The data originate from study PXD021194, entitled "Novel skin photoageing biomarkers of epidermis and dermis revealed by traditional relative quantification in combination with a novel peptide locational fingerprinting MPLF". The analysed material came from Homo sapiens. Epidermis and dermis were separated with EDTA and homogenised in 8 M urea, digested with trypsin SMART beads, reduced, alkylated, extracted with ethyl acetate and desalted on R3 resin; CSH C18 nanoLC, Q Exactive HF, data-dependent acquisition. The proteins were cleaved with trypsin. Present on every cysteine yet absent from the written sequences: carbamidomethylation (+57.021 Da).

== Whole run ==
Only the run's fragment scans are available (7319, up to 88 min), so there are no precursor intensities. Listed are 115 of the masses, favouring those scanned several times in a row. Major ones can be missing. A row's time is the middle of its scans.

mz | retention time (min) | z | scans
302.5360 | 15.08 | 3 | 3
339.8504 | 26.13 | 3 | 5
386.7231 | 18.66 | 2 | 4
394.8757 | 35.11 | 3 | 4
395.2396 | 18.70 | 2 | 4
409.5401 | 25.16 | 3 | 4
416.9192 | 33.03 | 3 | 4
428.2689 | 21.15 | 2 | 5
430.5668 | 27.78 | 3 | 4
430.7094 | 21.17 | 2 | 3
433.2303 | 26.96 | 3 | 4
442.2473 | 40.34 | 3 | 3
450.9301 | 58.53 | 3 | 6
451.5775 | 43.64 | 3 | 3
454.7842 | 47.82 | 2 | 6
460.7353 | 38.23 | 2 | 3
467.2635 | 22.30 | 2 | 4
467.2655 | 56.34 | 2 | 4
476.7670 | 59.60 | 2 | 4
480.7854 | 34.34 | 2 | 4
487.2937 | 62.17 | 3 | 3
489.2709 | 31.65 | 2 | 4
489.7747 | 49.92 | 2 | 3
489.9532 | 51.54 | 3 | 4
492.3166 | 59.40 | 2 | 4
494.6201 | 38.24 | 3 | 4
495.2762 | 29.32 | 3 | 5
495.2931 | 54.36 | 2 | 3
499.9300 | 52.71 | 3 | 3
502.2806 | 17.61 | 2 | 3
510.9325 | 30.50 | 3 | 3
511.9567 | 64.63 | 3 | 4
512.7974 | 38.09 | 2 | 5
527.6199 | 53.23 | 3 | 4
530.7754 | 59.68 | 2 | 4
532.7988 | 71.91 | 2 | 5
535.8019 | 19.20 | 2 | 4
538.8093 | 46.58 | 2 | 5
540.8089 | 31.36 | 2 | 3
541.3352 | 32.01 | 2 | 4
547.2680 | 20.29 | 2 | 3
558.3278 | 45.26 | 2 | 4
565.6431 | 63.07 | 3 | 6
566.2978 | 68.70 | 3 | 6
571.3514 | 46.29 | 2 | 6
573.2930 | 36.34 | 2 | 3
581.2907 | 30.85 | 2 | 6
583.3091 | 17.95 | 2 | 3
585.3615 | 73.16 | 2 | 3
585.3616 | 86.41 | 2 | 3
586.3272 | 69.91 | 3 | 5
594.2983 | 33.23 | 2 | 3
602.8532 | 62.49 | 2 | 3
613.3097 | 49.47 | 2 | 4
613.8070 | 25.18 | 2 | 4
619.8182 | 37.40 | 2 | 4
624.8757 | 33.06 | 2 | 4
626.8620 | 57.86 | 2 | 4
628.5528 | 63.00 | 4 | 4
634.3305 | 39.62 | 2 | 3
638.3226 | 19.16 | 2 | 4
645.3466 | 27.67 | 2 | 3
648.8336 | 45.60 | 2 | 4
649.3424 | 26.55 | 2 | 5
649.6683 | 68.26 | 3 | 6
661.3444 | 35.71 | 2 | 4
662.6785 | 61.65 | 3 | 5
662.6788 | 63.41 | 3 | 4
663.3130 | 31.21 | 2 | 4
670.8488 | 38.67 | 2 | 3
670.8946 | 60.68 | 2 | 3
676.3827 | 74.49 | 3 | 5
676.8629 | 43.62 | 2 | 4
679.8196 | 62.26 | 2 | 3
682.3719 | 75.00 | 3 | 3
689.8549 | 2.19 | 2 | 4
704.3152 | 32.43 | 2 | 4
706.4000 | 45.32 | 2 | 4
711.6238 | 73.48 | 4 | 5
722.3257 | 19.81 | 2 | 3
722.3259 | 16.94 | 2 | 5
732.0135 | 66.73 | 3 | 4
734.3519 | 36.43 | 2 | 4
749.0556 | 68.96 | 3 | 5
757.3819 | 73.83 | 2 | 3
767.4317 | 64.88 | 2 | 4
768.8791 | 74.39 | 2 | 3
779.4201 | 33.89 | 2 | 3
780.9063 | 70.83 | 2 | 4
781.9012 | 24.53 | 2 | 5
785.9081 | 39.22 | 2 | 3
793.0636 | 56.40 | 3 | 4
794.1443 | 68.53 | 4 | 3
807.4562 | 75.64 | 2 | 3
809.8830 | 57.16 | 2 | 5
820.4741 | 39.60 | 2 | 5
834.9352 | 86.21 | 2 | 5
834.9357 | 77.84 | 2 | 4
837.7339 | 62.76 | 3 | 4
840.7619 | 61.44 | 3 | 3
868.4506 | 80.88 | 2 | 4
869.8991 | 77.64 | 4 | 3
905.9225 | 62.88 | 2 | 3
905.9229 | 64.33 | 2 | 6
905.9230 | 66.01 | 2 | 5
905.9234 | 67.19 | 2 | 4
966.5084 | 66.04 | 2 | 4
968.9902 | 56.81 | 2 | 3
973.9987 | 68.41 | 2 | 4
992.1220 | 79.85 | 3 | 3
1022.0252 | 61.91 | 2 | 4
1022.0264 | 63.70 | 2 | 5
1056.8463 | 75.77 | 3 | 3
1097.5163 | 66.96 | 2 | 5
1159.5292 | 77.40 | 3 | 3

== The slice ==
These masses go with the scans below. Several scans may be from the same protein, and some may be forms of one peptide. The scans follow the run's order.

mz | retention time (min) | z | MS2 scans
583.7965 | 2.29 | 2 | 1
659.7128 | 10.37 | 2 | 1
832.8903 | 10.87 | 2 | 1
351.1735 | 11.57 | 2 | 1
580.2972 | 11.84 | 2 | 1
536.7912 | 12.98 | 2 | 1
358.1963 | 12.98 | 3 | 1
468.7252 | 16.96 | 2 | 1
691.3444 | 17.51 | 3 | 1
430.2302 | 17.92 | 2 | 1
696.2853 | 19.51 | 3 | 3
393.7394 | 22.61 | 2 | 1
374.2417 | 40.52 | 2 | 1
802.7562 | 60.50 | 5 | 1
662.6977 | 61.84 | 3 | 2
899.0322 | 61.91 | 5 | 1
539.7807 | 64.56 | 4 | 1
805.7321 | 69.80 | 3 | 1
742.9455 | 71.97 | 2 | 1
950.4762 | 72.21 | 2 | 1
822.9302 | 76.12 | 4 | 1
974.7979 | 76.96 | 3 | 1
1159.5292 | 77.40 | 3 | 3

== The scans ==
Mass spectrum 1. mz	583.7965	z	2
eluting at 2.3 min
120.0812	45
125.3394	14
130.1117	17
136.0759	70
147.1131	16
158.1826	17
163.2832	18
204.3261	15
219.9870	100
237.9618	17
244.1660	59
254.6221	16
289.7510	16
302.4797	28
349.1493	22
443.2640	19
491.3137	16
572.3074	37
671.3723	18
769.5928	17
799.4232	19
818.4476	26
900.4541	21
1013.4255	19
Top hit: QGYFVEAQPK
Chance of being right: 0.99
Other possibilities: none
Protein: Serum amyloid P-component (APCS, P02743)
Interpreted peaks: {"120.0812": "imm. F", "136.0759": "imm. Y", "147.1131": "y1", "244.1660": "y2", "349.1493": "b3", "443.2640": "y4", "572.3074": "y5", "671.3723": "y6", "818.4476": "y7"}

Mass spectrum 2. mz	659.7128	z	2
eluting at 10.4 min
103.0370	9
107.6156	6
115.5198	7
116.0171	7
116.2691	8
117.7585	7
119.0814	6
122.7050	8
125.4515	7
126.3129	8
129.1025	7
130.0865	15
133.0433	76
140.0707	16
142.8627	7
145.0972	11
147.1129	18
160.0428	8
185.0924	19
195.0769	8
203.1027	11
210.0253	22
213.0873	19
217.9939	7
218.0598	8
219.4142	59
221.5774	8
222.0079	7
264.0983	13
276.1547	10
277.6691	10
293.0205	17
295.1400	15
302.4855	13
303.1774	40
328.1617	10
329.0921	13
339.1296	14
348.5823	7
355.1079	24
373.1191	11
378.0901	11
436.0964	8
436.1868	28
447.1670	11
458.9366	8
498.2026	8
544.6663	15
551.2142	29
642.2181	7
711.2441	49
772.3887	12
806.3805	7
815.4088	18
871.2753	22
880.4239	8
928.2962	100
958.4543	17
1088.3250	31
Top hit: ETCGCCDCEK
Chance of being right: 0.99
Other possibilities: none
Protein: Collagen alpha-2(VI) chain (COL6A2, P12110)
Interpreted peaks: {"129.1025": "y1-H2O", "130.0865": "y1-NH3", "133.0433": "imm. C(cam)", "147.1129": "y1", "203.1027": "a2", "213.0873": "b2-H2O", "276.1547": "y2", "373.1191": "b3-H2O", "378.0901": "internal CGC", "436.0964": "internal CCD", "436.1868": "y3", "544.6663": "y8++", "551.2142": "y4", "711.2441": "y5", "871.2753": "y6", "928.2962": "y7", "1088.3250": "y8"}

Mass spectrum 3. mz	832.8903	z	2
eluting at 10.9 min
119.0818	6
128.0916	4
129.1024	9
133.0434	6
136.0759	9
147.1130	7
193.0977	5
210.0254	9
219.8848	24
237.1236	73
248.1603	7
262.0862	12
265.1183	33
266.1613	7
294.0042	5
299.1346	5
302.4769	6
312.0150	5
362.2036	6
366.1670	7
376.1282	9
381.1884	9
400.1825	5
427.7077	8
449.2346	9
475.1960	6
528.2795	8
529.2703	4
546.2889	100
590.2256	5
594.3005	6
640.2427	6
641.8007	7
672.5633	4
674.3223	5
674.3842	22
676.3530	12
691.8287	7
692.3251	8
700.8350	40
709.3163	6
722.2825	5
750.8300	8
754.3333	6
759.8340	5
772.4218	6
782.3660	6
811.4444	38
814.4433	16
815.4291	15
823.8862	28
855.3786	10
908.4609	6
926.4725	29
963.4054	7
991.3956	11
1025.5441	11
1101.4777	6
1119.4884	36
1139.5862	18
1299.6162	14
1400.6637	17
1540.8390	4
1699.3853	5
Top hit: TYTCNVDHKPSNTK
Chance of being right: 0.99
Other possibilities: none
Protein: Immunoglobulin heavy constant gamma 2 (IGHG2, P01859) (or a close relative)
Interpreted peaks: {"129.1024": "y1-H2O", "133.0434": "imm. C(cam)", "136.0759": "imm. Y", "147.1130": "y1", "237.1236": "a2", "248.1603": "y2", "262.0862": "internal TC", "265.1183": "b2", "266.1613": "internal HK", "299.1346": "internal PSN", "362.2036": "y3", "366.1670": "b3", "376.1282": "internal TCN", "381.1884": "internal DHK", "400.1825": "internal PSNT", "449.2346": "y4", "475.1960": "internal TCNV", "528.2795": "y5-H2O", "546.2889": "y5", "640.2427": "b5", "641.8007": "y11-NH3++", "674.3842": "y6", "691.8287": "y12-H2O++", "692.3251": "y12-NH3++", "700.8350": "y12++", "709.3163": "b12++", "722.2825": "b6-NH3", "750.8300": "b13-H2O++", "759.8340": "b13++", "782.3660": "y13++", "811.4444": "y7", "823.8862": "precursor-H2O++", "908.4609": "y8-H2O", "926.4725": "y8", "963.4054": "a8", "991.3956": "b8", "1025.5441": "y9", "1101.4777": "b9-H2O", "1119.4884": "b9", "1139.5862": "y10", "1299.6162": "y11", "1400.6637": "y12"}

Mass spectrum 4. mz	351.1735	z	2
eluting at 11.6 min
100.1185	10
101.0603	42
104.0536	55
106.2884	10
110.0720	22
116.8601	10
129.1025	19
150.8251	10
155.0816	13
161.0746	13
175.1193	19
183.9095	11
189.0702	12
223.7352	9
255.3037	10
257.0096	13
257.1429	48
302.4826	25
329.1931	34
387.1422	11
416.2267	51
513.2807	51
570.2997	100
Top hit: MGPGPSR
Chance of being right: 0.98
Other possibilities: none
Protein: Integrin alpha-3 (ITGA3, P26006)
Interpreted peaks: {"104.0536": "imm. M", "155.0816": "internal GP", "161.0746": "a2", "175.1193": "y1", "189.0702": "b2", "257.1429": "y5++", "416.2267": "y4", "513.2807": "y5", "570.2997": "y6"}

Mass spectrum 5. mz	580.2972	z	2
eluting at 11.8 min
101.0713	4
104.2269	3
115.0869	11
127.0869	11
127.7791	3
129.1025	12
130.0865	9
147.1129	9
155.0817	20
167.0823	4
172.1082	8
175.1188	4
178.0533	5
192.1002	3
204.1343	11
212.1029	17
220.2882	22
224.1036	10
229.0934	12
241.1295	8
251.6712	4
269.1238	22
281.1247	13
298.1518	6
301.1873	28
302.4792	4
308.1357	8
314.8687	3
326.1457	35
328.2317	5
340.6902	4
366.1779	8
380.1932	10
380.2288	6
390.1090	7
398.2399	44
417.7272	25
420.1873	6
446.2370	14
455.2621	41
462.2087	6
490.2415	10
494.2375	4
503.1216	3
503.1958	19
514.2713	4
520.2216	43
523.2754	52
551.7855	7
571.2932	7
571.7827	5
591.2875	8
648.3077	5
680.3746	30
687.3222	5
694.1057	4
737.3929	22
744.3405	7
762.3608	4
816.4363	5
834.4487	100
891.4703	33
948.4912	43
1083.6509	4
Top hit: GGPGGPGPQGPPGK
Chance of being right: 0.99
Other possibilities: none
Protein: Collagen alpha-1(III) chain (COL3A1, P02461)
Interpreted peaks: {"101.0713": "imm. Q", "127.0869": "internal GP-CO", "129.1025": "y1-H2O", "130.0865": "y1-NH3", "147.1129": "y1", "155.0817": "internal GP", "204.1343": "y2", "212.1029": "b3", "241.1295": "a4", "269.1238": "b4", "298.1518": "a5", "301.1873": "y3", "308.1357": "b5-H2O", "326.1457": "b5", "340.6902": "y7++", "366.1779": "internal PGGPG", "380.1932": "internal PGPQ", "380.2288": "y4-H2O", "398.2399": "y4", "417.7272": "y9++", "446.2370": "y10++", "455.2621": "y5", "462.2087": "b7-H2O", "523.2754": "y12++", "551.7855": "y13++", "571.2932": "precursor-H2O++", "571.7827": "precursor-NH3++", "680.3746": "y7", "687.3222": "b9-H2O", "737.3929": "y8", "744.3405": "b10-H2O", "762.3608": "b10", "834.4487": "y9", "891.4703": "y10", "948.4912": "y11"}

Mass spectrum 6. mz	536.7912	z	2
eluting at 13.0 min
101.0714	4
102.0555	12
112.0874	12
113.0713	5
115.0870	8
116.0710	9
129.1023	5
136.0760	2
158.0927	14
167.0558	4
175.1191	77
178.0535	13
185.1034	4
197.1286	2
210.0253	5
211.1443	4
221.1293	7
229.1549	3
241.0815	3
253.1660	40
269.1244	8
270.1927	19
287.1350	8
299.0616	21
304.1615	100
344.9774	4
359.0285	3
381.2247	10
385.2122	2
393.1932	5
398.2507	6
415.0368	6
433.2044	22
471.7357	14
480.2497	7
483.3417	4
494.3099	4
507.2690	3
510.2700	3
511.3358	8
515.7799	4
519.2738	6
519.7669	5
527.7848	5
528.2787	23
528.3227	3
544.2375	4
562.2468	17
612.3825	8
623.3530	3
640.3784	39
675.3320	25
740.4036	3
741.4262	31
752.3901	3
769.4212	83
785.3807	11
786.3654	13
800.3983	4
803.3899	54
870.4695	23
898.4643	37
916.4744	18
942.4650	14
Top hit: LRQLEEER
Chance of being right: 0.99
Other possibilities: none
Protein: Myosin-11 (MYH11, P35749)
Interpreted peaks: {"101.0714": "imm. Q", "102.0555": "imm. E", "112.0874": "imm. R-NH3", "158.0927": "y1-NH3", "175.1191": "y1", "253.1660": "b2-NH3", "270.1927": "b2", "287.1350": "y2-NH3", "304.1615": "y2", "381.2247": "b3-NH3", "385.2122": "b6++", "393.1932": "y6-H2O++", "398.2507": "b3", "433.2044": "y3", "471.7357": "y7-NH3++", "480.2497": "y7++", "483.3417": "a4", "494.3099": "b4-NH3", "511.3358": "b4", "527.7848": "precursor-H2O++", "528.2787": "precursor-NH3++", "544.2375": "y4-H2O", "562.2468": "y4", "612.3825": "a5", "623.3530": "b5-NH3", "640.3784": "b5", "675.3320": "y5", "741.4262": "a6", "752.3901": "b6-NH3", "769.4212": "b6", "785.3807": "y6-H2O", "786.3654": "y6-NH3", "803.3899": "y6", "870.4695": "a7", "898.4643": "b7", "942.4650": "y7-NH3"}

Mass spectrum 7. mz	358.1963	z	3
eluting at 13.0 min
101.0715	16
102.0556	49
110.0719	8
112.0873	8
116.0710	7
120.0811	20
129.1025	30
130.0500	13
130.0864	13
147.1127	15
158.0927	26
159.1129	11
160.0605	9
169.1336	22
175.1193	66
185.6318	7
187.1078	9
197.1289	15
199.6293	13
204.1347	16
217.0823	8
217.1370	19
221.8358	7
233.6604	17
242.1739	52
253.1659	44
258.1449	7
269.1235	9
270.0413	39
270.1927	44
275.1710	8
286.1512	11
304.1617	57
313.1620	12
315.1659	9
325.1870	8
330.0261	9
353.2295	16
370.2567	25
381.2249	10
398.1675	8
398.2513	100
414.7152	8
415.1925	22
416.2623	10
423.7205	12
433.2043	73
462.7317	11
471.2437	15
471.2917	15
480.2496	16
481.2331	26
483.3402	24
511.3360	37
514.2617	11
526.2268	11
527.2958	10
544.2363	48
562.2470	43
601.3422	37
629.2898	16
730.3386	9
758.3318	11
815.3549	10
Same neutral mass as scan 6, at another charge and at about the same time. Shared peaks include scan 6's b2, b3, b4, y1, y2, y3, y4 and y7++.
Top hit: LRQLEEER
Chance of being right: 0.99
Other possibilities: none
Protein: Myosin-11 (MYH11, P35749)
Interpreted peaks: {"101.0715": "imm. Q", "102.0556": "imm. E", "112.0873": "imm. R-NH3", "158.0927": "y1-NH3", "175.1193": "y1", "199.6293": "b3++", "253.1659": "b2-NH3", "270.1927": "b2", "286.1512": "y2-H2O", "304.1617": "y2", "370.2567": "a3", "381.2249": "b3-NH3", "398.2513": "b3", "415.1925": "y3-H2O", "433.2043": "y3", "471.2437": "y7-H2O++", "480.2496": "y7++", "483.3402": "a4", "511.3360": "b4", "527.2958": "internal RQLE", "544.2363": "y4-H2O", "562.2470": "y4"}

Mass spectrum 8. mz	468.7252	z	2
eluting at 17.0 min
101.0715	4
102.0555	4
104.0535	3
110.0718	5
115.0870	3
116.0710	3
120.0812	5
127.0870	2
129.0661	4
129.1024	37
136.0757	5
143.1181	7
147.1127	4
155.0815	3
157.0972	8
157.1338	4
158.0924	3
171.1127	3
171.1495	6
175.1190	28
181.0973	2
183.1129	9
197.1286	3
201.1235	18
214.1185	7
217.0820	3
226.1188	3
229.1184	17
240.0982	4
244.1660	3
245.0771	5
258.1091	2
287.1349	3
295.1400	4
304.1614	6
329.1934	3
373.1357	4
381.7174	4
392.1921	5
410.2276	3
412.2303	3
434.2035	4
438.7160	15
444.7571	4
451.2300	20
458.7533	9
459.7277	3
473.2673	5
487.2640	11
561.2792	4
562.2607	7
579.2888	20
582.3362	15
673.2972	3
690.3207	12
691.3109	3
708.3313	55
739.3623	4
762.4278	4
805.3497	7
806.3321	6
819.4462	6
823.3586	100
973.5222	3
Top hit: DLEQFER
Chance of being right: 0.85
Other possibilities: LDEQFER (confidence 0.10)
Two adjacent residues could be the other way round.
Protein: Dynamin-binding protein (DNMBP, Q6XZF7)
Interpreted peaks for the leading candidate: {"101.0715": "imm. Q", "102.0555": "imm. E", "120.0812": "imm. F", "158.0924": "y1-NH3", "175.1190": "y1", "201.1235": "a2", "229.1184": "b2", "287.1349": "y2-NH3", "304.1614": "y2", "434.2035": "y3-NH3", "451.2300": "y3", "561.2792": "y4-H2O", "562.2607": "y4-NH3", "579.2888": "y4", "690.3207": "y5-H2O", "691.3109": "y5-NH3", "708.3313": "y5"}

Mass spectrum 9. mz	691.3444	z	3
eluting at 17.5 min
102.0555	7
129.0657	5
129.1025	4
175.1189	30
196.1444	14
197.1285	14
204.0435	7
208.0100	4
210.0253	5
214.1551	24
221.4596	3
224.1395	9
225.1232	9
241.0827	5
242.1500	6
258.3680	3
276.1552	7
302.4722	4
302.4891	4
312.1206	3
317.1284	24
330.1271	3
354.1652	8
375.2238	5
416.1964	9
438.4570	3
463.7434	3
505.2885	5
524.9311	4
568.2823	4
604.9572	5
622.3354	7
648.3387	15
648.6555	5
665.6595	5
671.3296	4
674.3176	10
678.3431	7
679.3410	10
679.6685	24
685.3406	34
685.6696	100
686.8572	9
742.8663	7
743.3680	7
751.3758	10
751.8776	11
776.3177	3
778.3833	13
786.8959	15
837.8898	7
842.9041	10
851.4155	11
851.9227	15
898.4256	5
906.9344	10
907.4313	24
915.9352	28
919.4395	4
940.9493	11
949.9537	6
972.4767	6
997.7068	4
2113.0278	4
Top hit: QLEEAEEESQRINANRR
Chance of being right: 0.99
Other possibilities: none
Protein: Myosin-11 (MYH11, P35749)
Interpreted peaks: {"102.0555": "imm. E", "175.1189": "y1", "214.1551": "a2", "224.1395": "b2-H2O", "225.1232": "b2-NH3", "242.1500": "b2", "312.1206": "internal EEA-H2O", "330.1271": "internal EEA", "354.1652": "b3-NH3", "622.3354": "y10++", "648.6555": "y16+++", "678.3431": "y11-NH3++", "685.3406": "precursor-H2O+++", "685.6696": "precursor-NH3+++", "686.8572": "y11++", "742.8663": "y12-NH3++", "743.3680": "y12-NH3++ iso1", "751.3758": "y12++", "751.8776": "y12++ iso1", "778.3833": "y13-NH3++", "786.8959": "y13++", "842.9041": "y14-NH3++", "851.4155": "y14++", "851.9227": "y14++ iso1", "906.9344": "y15-H2O++", "907.4313": "y15-NH3++", "915.9352": "y15++", "972.4767": "y16++"}

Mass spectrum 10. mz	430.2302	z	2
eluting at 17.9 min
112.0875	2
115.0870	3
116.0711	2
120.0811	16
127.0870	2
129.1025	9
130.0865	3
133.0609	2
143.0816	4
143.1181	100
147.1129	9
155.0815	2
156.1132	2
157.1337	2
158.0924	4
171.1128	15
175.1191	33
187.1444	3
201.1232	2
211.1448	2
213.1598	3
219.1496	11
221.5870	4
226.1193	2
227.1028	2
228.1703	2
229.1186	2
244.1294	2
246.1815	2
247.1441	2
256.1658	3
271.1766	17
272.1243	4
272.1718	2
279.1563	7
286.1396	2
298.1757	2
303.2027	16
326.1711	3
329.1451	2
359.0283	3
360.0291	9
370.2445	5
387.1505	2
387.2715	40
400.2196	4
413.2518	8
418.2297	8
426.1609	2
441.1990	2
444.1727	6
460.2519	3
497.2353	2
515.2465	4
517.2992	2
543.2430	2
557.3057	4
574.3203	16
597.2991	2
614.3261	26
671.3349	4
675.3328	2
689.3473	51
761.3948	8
Top hit: GIDGVDGVK
Chance of being right: 0.99
Other possibilities: none
Protein: Collagen alpha-1(VI) chain (COL6A1, P12109)
Interpreted peaks: {"129.1025": "y1-H2O", "130.0865": "y1-NH3", "143.1181": "a2", "147.1129": "y1", "171.1128": "b2", "201.1232": "internal ID-CO", "228.1703": "y2-H2O", "229.1186": "internal ID", "246.1815": "y2", "272.1243": "internal DGV", "286.1396": "b3", "303.2027": "y3", "329.1451": "internal GVDG", "387.1505": "internal DGVD", "400.2196": "y4-H2O", "418.2297": "y4", "517.2992": "y5", "574.3203": "y6", "671.3349": "y7-H2O", "689.3473": "y7"}

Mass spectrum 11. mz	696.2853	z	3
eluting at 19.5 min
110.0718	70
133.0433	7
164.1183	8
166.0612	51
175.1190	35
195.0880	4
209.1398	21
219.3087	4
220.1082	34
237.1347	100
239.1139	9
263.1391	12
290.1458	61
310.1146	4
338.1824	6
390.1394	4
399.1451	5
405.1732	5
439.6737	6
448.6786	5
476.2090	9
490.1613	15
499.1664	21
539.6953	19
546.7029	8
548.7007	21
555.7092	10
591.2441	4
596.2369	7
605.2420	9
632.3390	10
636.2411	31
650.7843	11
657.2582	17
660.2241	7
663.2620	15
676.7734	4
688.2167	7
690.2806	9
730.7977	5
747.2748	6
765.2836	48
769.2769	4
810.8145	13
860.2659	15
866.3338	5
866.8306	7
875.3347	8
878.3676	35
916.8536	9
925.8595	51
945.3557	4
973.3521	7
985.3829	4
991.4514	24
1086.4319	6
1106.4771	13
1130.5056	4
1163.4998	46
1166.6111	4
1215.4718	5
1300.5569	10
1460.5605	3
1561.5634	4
Top hit: VHTECCHGDLLECADDR
Chance of being right: 0.99
Other possibilities: none
Protein: Albumin (ALB, P02768)
Interpreted peaks: {"110.0718": "imm. H", "133.0433": "imm. C(cam)", "175.1190": "y1", "195.0880": "internal HG", "209.1398": "a2", "237.1347": "b2", "239.1139": "internal HT", "290.1458": "y2", "310.1146": "y5-NH3++", "338.1824": "b3", "405.1732": "y3", "476.2090": "y4", "539.6953": "b9-H2O++", "548.7007": "b9++", "596.2369": "b10-H2O++", "605.2420": "b10++", "636.2411": "y5", "650.7843": "y11++", "663.2620": "y16+++", "690.2806": "precursor-H2O+++", "730.7977": "y12++", "747.2748": "y6-H2O", "765.2836": "y6", "769.2769": "b6-H2O", "810.8145": "y13++", "866.3338": "y14-H2O++", "866.8306": "y14-H2O++ iso1", "875.3347": "y14++", "878.3676": "y7", "916.8536": "y15-H2O++", "925.8595": "y15++", "985.3829": "y16-H2O++", "991.4514": "y8", "1106.4771": "y9", "1163.4998": "y10", "1300.5569": "y11"}

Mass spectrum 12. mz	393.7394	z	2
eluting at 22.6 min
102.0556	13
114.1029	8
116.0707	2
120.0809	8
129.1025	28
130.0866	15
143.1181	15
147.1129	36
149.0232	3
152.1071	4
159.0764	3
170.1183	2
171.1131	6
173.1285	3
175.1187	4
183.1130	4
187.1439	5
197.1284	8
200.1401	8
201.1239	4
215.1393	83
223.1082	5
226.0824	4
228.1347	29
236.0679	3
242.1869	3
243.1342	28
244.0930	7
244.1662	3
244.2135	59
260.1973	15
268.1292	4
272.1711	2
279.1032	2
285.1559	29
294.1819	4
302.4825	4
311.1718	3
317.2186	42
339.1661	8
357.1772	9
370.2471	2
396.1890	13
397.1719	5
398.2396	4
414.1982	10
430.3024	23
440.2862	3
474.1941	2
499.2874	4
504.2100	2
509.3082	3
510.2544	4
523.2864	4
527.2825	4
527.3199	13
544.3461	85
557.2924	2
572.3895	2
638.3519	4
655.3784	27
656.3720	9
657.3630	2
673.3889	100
Top hit: LENGLLK
Chance of being right: 0.50
Other possibilities: LENGLIK (confidence 0.50)
Mass alone cannot separate the I and L versions.
Protein: Dynein axonemal heavy chain 9 (DNAH9, Q9NYC9) (or a close relative)
Interpreted peaks for the leading candidate: {"102.0556": "imm. E", "129.1025": "y1-H2O", "130.0866": "y1-NH3", "143.1181": "internal GL-CO", "147.1129": "y1", "171.1131": "internal GL", "215.1393": "a2", "226.0824": "internal EN-H2O", "242.1869": "y2-H2O", "243.1342": "b2", "244.0930": "internal EN", "260.1973": "y2", "285.1559": "internal NGL", "339.1661": "b3-H2O", "357.1772": "b3", "396.1890": "b4-H2O", "397.1719": "b4-NH3", "398.2396": "internal NGLL", "414.1982": "b4", "430.3024": "y4", "499.2874": "a5", "510.2544": "b5-NH3", "527.2825": "b5", "527.3199": "y5-NH3", "544.3461": "y5", "655.3784": "y6-H2O", "673.3889": "y6"}

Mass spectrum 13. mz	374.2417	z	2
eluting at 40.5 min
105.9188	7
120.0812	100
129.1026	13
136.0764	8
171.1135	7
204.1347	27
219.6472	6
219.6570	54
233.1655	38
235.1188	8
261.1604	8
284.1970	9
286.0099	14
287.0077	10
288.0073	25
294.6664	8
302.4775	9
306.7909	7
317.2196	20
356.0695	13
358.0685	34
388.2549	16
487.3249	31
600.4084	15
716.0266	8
Top hit: FLIGLGK
Chance of being right: 0.98
Other possibilities: none
Protein: Cap-specific mRNA (nucleoside-2'-O-)-methyltransferase 1 (CMTR1, Q8N1G2)
Interpreted peaks: {"120.0812": "imm. F", "129.1026": "y1-H2O", "171.1135": "internal IG", "204.1347": "y2", "233.1655": "a2", "261.1604": "b2", "284.1970": "internal LIG", "317.2196": "y3", "487.3249": "y5", "600.4084": "y6"}

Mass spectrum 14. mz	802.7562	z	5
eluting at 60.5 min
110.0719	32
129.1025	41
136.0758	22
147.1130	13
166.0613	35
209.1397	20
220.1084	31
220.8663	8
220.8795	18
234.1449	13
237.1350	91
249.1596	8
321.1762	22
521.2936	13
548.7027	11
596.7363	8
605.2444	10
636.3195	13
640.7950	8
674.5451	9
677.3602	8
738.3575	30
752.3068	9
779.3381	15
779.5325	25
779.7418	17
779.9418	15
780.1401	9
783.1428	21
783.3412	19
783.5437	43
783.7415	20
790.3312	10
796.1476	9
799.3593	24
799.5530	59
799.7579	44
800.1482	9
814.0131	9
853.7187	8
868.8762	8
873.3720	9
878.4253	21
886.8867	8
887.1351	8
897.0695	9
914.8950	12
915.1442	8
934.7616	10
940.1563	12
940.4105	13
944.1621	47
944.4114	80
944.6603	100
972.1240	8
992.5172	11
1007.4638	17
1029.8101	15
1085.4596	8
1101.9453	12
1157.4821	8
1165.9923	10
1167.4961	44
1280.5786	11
Against scan 11, the neutral mass is about 1922.91 Da heavier. Shared peaks include scan 11's b2, b9++ and b10++.
Top hit: VHTECCHGDLLECADDRADLAKYICENQDSISSK
Chance of being right: 0.90
Other possibilities: none
Protein: Albumin (ALB, P02768)
Interpreted peaks: {"110.0719": "imm. H", "129.1025": "y1-H2O", "136.0758": "imm. Y", "147.1130": "y1", "209.1397": "a2", "234.1449": "y2", "237.1350": "b2", "321.1762": "y3", "521.2936": "y5", "548.7027": "b9++", "605.2444": "b10++", "636.3195": "y6", "640.7950": "y11++", "738.3575": "y19+++", "752.3068": "b19+++", "799.3593": "precursor-NH3^5", "799.5530": "precursor-NH3^5 iso1", "799.7579": "precursor-NH3^5 iso2", "853.7187": "y22+++", "878.4253": "y8", "972.1240": "y25+++", "1007.4638": "y9", "1167.4961": "y10", "1280.5786": "y11"}

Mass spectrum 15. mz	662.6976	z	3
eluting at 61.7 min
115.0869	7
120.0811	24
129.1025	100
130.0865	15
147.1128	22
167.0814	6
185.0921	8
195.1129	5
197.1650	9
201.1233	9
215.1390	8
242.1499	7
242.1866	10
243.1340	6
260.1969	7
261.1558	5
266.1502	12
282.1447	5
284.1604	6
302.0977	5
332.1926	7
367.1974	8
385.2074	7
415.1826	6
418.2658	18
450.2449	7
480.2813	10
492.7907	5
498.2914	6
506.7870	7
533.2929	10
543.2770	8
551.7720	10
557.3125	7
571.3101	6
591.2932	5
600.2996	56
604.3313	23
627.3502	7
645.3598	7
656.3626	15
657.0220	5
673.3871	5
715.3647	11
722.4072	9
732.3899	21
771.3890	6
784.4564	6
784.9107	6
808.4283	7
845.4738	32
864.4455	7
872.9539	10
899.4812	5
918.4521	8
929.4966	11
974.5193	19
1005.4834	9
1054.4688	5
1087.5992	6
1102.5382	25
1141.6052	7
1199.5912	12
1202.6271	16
Top hit: KLEGDLKDLELQADSAIK
Chance of being right: 0.99
Other possibilities: none
Protein: Myosin-11 (MYH11, P35749)
Interpreted peaks: {"129.1025": "y1-H2O", "130.0865": "y1-NH3", "147.1128": "y1", "201.1233": "y4-NH3++", "215.1390": "internal LE-CO", "242.1499": "internal LQ", "242.1866": "b2", "243.1340": "internal LE", "260.1969": "y2", "302.0977": "internal EGD", "415.1826": "internal LEGD", "418.2658": "y4", "450.2449": "b8++", "506.7870": "b9++", "533.2929": "y5", "543.2770": "b5", "571.3101": "b10++", "604.3313": "y6", "656.3626": "b6", "657.0220": "precursor-NH3+++", "715.3647": "y7-NH3", "722.4072": "y13++", "732.3899": "y7", "784.4564": "b7", "784.9107": "b14++", "808.4283": "y15++", "845.4738": "y8", "864.4455": "y16-NH3++", "872.9539": "y16++", "899.4812": "b8", "929.4966": "y17++", "974.5193": "y9", "1087.5992": "y10", "1141.6052": "b10", "1202.6271": "y11"}

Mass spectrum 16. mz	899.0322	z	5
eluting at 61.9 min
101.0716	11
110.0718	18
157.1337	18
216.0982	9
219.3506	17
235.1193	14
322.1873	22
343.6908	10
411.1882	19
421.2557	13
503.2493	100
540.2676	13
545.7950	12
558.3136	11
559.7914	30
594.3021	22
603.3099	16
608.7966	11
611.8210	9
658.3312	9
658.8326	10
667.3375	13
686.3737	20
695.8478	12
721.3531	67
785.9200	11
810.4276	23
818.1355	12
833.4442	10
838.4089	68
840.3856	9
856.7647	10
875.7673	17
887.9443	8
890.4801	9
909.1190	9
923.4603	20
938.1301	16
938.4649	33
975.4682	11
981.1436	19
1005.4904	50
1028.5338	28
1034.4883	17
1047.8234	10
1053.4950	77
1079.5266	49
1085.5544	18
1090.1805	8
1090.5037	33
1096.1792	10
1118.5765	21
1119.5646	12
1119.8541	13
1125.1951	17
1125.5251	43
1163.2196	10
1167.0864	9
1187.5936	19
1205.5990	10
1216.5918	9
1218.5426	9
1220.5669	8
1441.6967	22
Top hit: AIHVHQFGDLSQGCESTGPHYNPLAVPHPQHPGDFGNFAVR
Chance of being right: 0.90
Other possibilities: none
Interpreted peaks: {"101.0716": "imm. Q", "110.0718": "imm. H", "157.1337": "a2", "216.0982": "internal SQ", "235.1193": "internal PH", "322.1873": "b3", "343.6908": "b6++", "421.2557": "b4", "503.2493": "b9++", "540.2676": "y10++", "558.3136": "b5", "559.7914": "b10++", "594.3021": "b11-H2O++", "603.3099": "b11++", "608.7966": "y11++", "658.3312": "b12-H2O++", "658.8326": "b12-H2O++ iso1", "667.3375": "b12++", "686.3737": "b6", "695.8478": "b13++", "721.3531": "y13++", "810.4276": "y7", "833.4442": "b7", "838.4089": "y15++", "840.3856": "b15++", "887.9443": "y16++", "909.1190": "y25+++", "923.4603": "y17++", "938.1301": "y26+++", "938.4649": "y26+++ iso1", "981.1436": "y27+++", "1005.4904": "b9", "1028.5338": "y19++", "1034.4883": "y28+++", "1053.4950": "y29+++", "1079.5266": "y10", "1085.5544": "y20++", "1096.1792": "y30+++", "1118.5765": "b10", "1125.1951": "y31+++", "1125.5251": "y31+++ iso1", "1167.0864": "y21++", "1187.5936": "b11-H2O", "1205.5990": "b11", "1216.5918": "y11", "1218.5426": "b22++", "1441.6967": "y13"}

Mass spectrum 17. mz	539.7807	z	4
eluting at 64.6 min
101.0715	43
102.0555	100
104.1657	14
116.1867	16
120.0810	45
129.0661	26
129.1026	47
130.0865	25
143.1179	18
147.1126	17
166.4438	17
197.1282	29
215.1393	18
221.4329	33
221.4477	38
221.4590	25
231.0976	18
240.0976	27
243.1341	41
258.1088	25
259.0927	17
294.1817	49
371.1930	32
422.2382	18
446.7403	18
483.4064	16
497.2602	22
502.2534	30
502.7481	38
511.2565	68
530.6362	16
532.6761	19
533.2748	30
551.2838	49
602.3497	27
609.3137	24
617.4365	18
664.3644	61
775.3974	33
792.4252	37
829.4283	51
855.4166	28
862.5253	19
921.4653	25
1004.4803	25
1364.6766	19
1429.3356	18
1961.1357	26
Top hit: QKHAQAVEELTEQLEQFK
Chance of being right: 0.99
Other possibilities: none
Protein: Myosin-11 (MYH11, P35749)
Interpreted peaks: {"101.0715": "a1", "102.0555": "imm. E", "120.0810": "b2-H2O++", "129.1026": "y1-H2O", "130.0865": "y1-NH3", "147.1126": "y1", "197.1282": "internal LT-H2O", "215.1393": "internal LT", "231.0976": "internal TE", "240.0976": "internal EQ-H2O", "243.1341": "internal EL", "258.1088": "internal EQ", "259.0927": "internal EE", "294.1817": "y2", "371.1930": "internal EQL", "422.2382": "y3", "446.7403": "b8++", "502.2534": "b9-H2O++", "502.7481": "b9-NH3++", "511.2565": "b9++", "533.2748": "y4-H2O", "551.2838": "y4", "609.3137": "b11-H2O++", "775.3974": "y6-NH3", "792.4252": "y6", "921.4653": "y7", "1004.4803": "b9-NH3", "1364.6766": "b12"}

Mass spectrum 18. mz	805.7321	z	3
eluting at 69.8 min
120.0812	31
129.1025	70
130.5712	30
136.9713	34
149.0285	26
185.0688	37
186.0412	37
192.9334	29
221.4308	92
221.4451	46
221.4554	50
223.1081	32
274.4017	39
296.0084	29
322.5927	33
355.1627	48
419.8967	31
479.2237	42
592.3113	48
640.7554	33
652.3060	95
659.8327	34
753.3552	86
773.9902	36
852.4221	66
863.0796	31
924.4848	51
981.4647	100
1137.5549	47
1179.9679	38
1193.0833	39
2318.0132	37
Top hit: QGPVNLLSDPEQGVEVTGQYER
Chance of being right: 0.90
Other possibilities: none
Protein: Inter-alpha-trypsin inhibitor heavy chain H4 (ITIH4, Q14624)
Interpreted peaks: {"355.1627": "internal PEQ", "479.2237": "b5-NH3", "592.3113": "b6-NH3", "652.3060": "y5", "753.3552": "y6", "852.4221": "y7", "924.4848": "b9", "981.4647": "y8", "1137.5549": "y10"}

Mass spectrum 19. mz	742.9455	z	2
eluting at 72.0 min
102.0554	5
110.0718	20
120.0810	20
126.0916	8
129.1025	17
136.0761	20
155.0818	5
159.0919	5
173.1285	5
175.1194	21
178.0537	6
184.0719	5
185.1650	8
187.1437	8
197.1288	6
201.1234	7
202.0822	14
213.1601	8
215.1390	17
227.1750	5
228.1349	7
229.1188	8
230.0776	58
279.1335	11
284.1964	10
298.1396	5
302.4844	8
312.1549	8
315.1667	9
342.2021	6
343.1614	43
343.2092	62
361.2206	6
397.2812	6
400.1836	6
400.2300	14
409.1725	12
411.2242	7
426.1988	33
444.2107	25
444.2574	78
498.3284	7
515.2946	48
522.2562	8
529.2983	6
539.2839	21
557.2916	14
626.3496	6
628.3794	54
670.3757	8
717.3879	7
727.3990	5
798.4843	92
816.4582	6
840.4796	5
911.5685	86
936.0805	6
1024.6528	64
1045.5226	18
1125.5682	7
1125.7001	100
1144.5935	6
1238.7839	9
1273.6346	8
Top hit: NLSEIKLLISQAR
Chance of being right: 0.99
Other possibilities: none
Protein: Laminin subunit alpha-1 (LAMA1, P25391)
Interpreted peaks: {"102.0554": "imm. E", "175.1194": "y1", "228.1349": "b2", "298.1396": "b3-NH3", "315.1667": "b3", "426.1988": "b4-H2O", "444.2107": "b4", "529.2983": "a5", "539.2839": "b5-H2O", "557.2916": "b5", "670.3757": "y6-NH3", "798.4843": "b7", "911.5685": "b8", "1024.6528": "b9"}

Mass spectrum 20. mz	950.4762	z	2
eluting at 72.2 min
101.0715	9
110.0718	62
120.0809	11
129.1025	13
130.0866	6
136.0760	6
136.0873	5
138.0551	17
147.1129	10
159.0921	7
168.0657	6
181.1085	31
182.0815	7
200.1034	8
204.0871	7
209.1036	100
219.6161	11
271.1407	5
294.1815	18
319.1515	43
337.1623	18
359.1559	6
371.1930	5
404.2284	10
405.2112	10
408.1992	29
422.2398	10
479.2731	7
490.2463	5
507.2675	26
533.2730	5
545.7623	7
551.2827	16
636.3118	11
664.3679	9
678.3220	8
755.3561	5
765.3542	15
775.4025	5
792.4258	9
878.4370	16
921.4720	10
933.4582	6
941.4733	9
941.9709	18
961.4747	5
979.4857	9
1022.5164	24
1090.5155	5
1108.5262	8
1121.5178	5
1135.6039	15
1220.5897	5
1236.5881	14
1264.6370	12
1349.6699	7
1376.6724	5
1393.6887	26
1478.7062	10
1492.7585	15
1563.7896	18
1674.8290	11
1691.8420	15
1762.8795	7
Against scan 17, this peptide measures about 256.16 Da lighter. Shared peaks include scan 17's y1, y2, y3, y4, y6 and y7. Moved by the same mass: scan 17's b12 to 1108.5262 (b10 here).
Top hit: HAQAVEELTEQLEQFK
Chance of being right: 0.99
Other possibilities: none
Protein: Myosin-11 (MYH11, P35749)
Interpreted peaks: {"101.0715": "imm. Q", "110.0718": "imm. H", "120.0809": "imm. F", "129.1025": "y1-H2O", "130.0866": "y1-NH3", "147.1129": "y1", "181.1085": "a2", "200.1034": "internal AQ", "209.1036": "b2", "271.1407": "internal AQA", "294.1815": "y2", "319.1515": "b3-H2O", "337.1623": "b3", "359.1559": "internal TEQ", "371.1930": "internal EQL", "404.2284": "y3-H2O", "405.2112": "y3-NH3", "408.1992": "b4", "422.2398": "y3", "479.2731": "a5", "490.2463": "b9++", "507.2675": "b5", "533.2730": "y4-H2O", "545.7623": "b10-H2O++", "551.2827": "y4", "636.3118": "b6", "664.3679": "y5", "765.3542": "b7", "775.4025": "y6-NH3", "792.4258": "y6", "878.4370": "b8", "921.4720": "y7", "941.4733": "precursor-H2O++", "941.9709": "precursor-NH3++", "961.4747": "b9-H2O", "979.4857": "b9", "1022.5164": "y8", "1090.5155": "b10-H2O", "1108.5262": "b10", "1135.6039": "y9", "1236.5881": "b11", "1264.6370": "y10", "1349.6699": "b12", "1393.6887": "y11", "1478.7062": "b13", "1492.7585": "y12", "1563.7896": "y13", "1674.8290": "y14-NH3", "1691.8420": "y14", "1762.8795": "y15"}

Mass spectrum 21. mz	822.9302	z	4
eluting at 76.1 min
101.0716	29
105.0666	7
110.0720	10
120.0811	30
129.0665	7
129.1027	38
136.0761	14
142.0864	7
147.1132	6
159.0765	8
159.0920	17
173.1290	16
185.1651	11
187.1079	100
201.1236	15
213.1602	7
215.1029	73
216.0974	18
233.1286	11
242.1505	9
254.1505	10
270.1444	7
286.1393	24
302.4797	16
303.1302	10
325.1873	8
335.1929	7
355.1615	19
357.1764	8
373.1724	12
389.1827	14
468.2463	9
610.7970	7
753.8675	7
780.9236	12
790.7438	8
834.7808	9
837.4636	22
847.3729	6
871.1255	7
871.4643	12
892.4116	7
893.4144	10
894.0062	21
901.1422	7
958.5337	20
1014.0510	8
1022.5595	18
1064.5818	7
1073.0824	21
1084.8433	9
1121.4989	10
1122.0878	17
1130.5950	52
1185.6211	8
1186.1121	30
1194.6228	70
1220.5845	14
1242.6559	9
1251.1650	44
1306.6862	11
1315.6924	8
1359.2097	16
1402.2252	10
Top hit: DVASLSSQLQDTQELLQEETRQKLNVSTK
Chance of being right: 0.99
Other possibilities: none
Protein: Myosin-11 (MYH11, P35749)
Interpreted peaks: {"101.0716": "imm. Q", "129.1027": "y1-H2O", "147.1132": "y1", "159.0765": "internal AS", "173.1290": "internal SL-CO", "187.1079": "a2", "201.1236": "internal SL", "215.1029": "b2", "216.0974": "internal SQ", "242.1505": "internal QL", "286.1393": "b3", "303.1302": "internal SSQ", "335.1929": "y3", "355.1615": "b4-H2O", "357.1764": "internal LQD", "373.1724": "b4", "468.2463": "b5-H2O", "780.9236": "y13++", "837.4636": "y14++", "894.0062": "y15++", "958.5337": "y16++", "1014.0510": "y17-NH3++", "1022.5595": "y17++", "1073.0824": "y18++", "1122.0878": "y19-NH3++", "1130.5950": "y19++", "1185.6211": "y20-H2O++", "1186.1121": "y20-NH3++", "1194.6228": "y20++", "1242.6559": "y21-NH3++", "1251.1650": "y21++", "1306.6862": "y22-NH3++", "1402.2252": "y24++"}

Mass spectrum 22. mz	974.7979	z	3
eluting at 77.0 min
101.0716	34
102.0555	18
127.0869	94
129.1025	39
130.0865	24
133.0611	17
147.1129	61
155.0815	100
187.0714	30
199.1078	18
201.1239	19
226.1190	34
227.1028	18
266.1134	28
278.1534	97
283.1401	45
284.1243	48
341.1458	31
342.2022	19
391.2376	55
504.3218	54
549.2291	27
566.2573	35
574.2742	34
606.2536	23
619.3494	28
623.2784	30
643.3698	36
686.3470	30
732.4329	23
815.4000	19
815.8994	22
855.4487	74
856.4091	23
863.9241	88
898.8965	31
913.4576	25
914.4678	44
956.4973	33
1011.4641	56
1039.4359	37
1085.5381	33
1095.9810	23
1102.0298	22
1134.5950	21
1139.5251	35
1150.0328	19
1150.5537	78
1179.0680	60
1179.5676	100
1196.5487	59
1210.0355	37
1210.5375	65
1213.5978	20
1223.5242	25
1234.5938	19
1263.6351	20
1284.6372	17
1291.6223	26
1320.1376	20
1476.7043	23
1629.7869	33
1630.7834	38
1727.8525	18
Top hit: GPEGPQGPPGHQGPPGPDECEILDIIMK
Chance of being right: 0.99
Other possibilities: none
Protein: Collagen alpha-1(VI) chain (COL6A1, P12109)
Interpreted peaks: {"101.0716": "imm. Q", "102.0555": "imm. E", "127.0869": "a2", "129.1025": "y1-H2O", "130.0865": "y1-NH3", "147.1129": "y1", "155.0815": "b2", "187.0714": "internal EG", "199.1078": "internal PE-CO", "226.1190": "internal PQ", "227.1028": "internal PE", "266.1134": "b3-H2O", "278.1534": "y2", "283.1401": "internal GPQ", "284.1243": "b3", "341.1458": "b4", "342.2022": "internal ILD", "391.2376": "y3", "504.3218": "y4", "549.2291": "b6-NH3", "566.2573": "b6", "574.2742": "internal PPGHQG", "606.2536": "b7-NH3", "619.3494": "y5", "623.2784": "b7", "732.4329": "y6", "815.4000": "y14++", "815.8994": "y14++ iso1", "863.9241": "y15++", "1011.4641": "b11", "1039.4359": "b21++", "1095.9810": "b22++", "1102.0298": "y20++", "1134.5950": "y9", "1139.5251": "b12", "1150.5537": "y21++", "1179.0680": "y22++", "1179.5676": "y22++ iso1", "1196.5487": "b13", "1210.0355": "b24++", "1210.5375": "b24++ iso1", "1234.5938": "y23-NH3++", "1263.6351": "y10", "1291.6223": "y24++", "1320.1376": "y25++", "1629.7869": "y14", "1630.7834": "y14 iso1"}

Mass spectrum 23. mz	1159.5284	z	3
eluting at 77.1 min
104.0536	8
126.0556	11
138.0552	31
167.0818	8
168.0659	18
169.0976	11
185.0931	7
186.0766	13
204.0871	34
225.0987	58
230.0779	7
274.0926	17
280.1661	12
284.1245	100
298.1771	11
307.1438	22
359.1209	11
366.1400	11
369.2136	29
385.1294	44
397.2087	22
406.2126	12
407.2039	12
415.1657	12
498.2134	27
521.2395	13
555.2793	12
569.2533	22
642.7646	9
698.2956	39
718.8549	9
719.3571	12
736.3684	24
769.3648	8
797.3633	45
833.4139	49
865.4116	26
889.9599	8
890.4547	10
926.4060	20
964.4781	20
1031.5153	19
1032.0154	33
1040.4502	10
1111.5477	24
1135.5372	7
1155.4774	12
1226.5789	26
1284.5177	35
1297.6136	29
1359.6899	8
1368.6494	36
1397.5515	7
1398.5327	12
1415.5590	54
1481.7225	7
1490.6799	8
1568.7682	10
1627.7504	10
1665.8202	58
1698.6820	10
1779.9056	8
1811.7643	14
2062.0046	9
Top hit: SHCIAEVENDEMPADLPSLAADFVESKDVCK
Chance of being right: 0.99
Other possibilities: none
Protein: Albumin (ALB, P02768)
Interpreted peaks: {"104.0536": "imm. M", "167.0818": "internal PS-H2O", "169.0976": "internal PA", "185.0931": "internal PS", "225.0987": "b2", "230.0779": "internal ND", "280.1661": "internal LPS-H2O", "284.1245": "internal PAD", "298.1771": "internal LPS", "307.1438": "y2", "359.1209": "internal END", "369.2136": "internal PSLA", "385.1294": "b3", "397.2087": "internal PADL", "406.2126": "y3", "415.1657": "internal MPAD", "498.2134": "b4", "521.2395": "y4", "555.2793": "internal PSLAAD", "569.2533": "b5", "642.7646": "b11++", "698.2956": "b6", "736.3684": "y6", "769.3648": "a7", "797.3633": "b7", "833.4139": "y15++", "865.4116": "y7", "889.9599": "y16++", "890.4547": "y16++ iso1", "926.4060": "b8", "964.4781": "y8", "1031.5153": "y19++", "1032.0154": "y19++ iso1", "1040.4502": "b9", "1111.5477": "y9", "1155.4774": "b10", "1226.5789": "y10", "1284.5177": "b11", "1297.6136": "y11", "1368.6494": "y12", "1397.5515": "b12-H2O", "1398.5327": "b12-NH3", "1415.5590": "b12", "1481.7225": "y13", "1568.7682": "y14", "1665.8202": "y15", "1698.6820": "b15", "1811.7643": "b16", "2062.0046": "y19"}

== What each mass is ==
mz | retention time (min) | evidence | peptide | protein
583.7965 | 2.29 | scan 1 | QGYFVEAQPK | APCS
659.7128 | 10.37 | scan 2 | ETCGCCDCEK | COL6A2
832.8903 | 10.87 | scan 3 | TYTCNVDHKPSNTK | IGHG2 (or a close relative)
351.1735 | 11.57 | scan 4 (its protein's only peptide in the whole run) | MGPGPSR | ITGA3 (rests on one peptide)
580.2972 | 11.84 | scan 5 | GGPGGPGPQGPPGK | COL3A1
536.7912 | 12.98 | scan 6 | LRQLEEER | MYH11
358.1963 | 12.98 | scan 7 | LRQLEEER | MYH11
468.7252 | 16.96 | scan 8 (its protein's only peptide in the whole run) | DLEQFER | DNMBP (rests on one peptide)
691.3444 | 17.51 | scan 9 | QLEEAEEESQRINANRR | MYH11
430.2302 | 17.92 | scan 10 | GIDGVDGVK | COL6A1
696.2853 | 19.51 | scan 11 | VHTECCHGDLLECADDR | ALB
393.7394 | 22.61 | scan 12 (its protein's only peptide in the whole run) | LENGLLK (I or L uncertain) | DNAH9 (or a close relative) (rests on one peptide)
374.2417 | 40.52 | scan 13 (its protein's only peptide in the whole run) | FLIGLGK | CMTR1 (rests on one peptide)
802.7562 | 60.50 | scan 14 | VHTECCHGDLLECADDRADLAKYICENQDSISSK | ALB
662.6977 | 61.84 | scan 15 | KLEGDLKDLELQADSAIK | MYH11
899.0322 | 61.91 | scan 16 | AIHVHQFGDLSQGCESTGPHYNPLAVPHPQHPGDFGNFAVR | -
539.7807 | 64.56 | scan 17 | QKHAQAVEELTEQLEQFK | MYH11
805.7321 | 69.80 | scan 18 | QGPVNLLSDPEQGVEVTGQYER | ITIH4
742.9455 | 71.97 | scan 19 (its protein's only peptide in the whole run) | NLSEIKLLISQAR | LAMA1 (rests on one peptide)
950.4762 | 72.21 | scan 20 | HAQAVEELTEQLEQFK | MYH11
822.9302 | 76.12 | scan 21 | DVASLSSQLQDTQELLQEETRQKLNVSTK | MYH11
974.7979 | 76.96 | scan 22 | GPEGPQGPPGHQGPPGPDECEILDIIMK | COL6A1
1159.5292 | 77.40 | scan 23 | SHCIAEVENDEMPADLPSLAADFVESKDVCK | ALB

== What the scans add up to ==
- Scans 6, 7, 9, 15, 17, 20 and 21: 6 peptides of Myosin-11 (MYH11, P35749). These scans cover residues 1199-1216, 1309-1345, 1621-1638 and 1885-1901 of its 1972 residues.
- Scans 10 and 22: 2 peptides of Collagen alpha-1(VI) chain (COL6A1, P12109). These scans cover residues 326-334 and 575-602 of its 1028 residues.
- Scans 11, 14 and 23: 3 peptides of Albumin (ALB, P02768). These scans cover residues 265-298 and 311-341 of its 609 residues.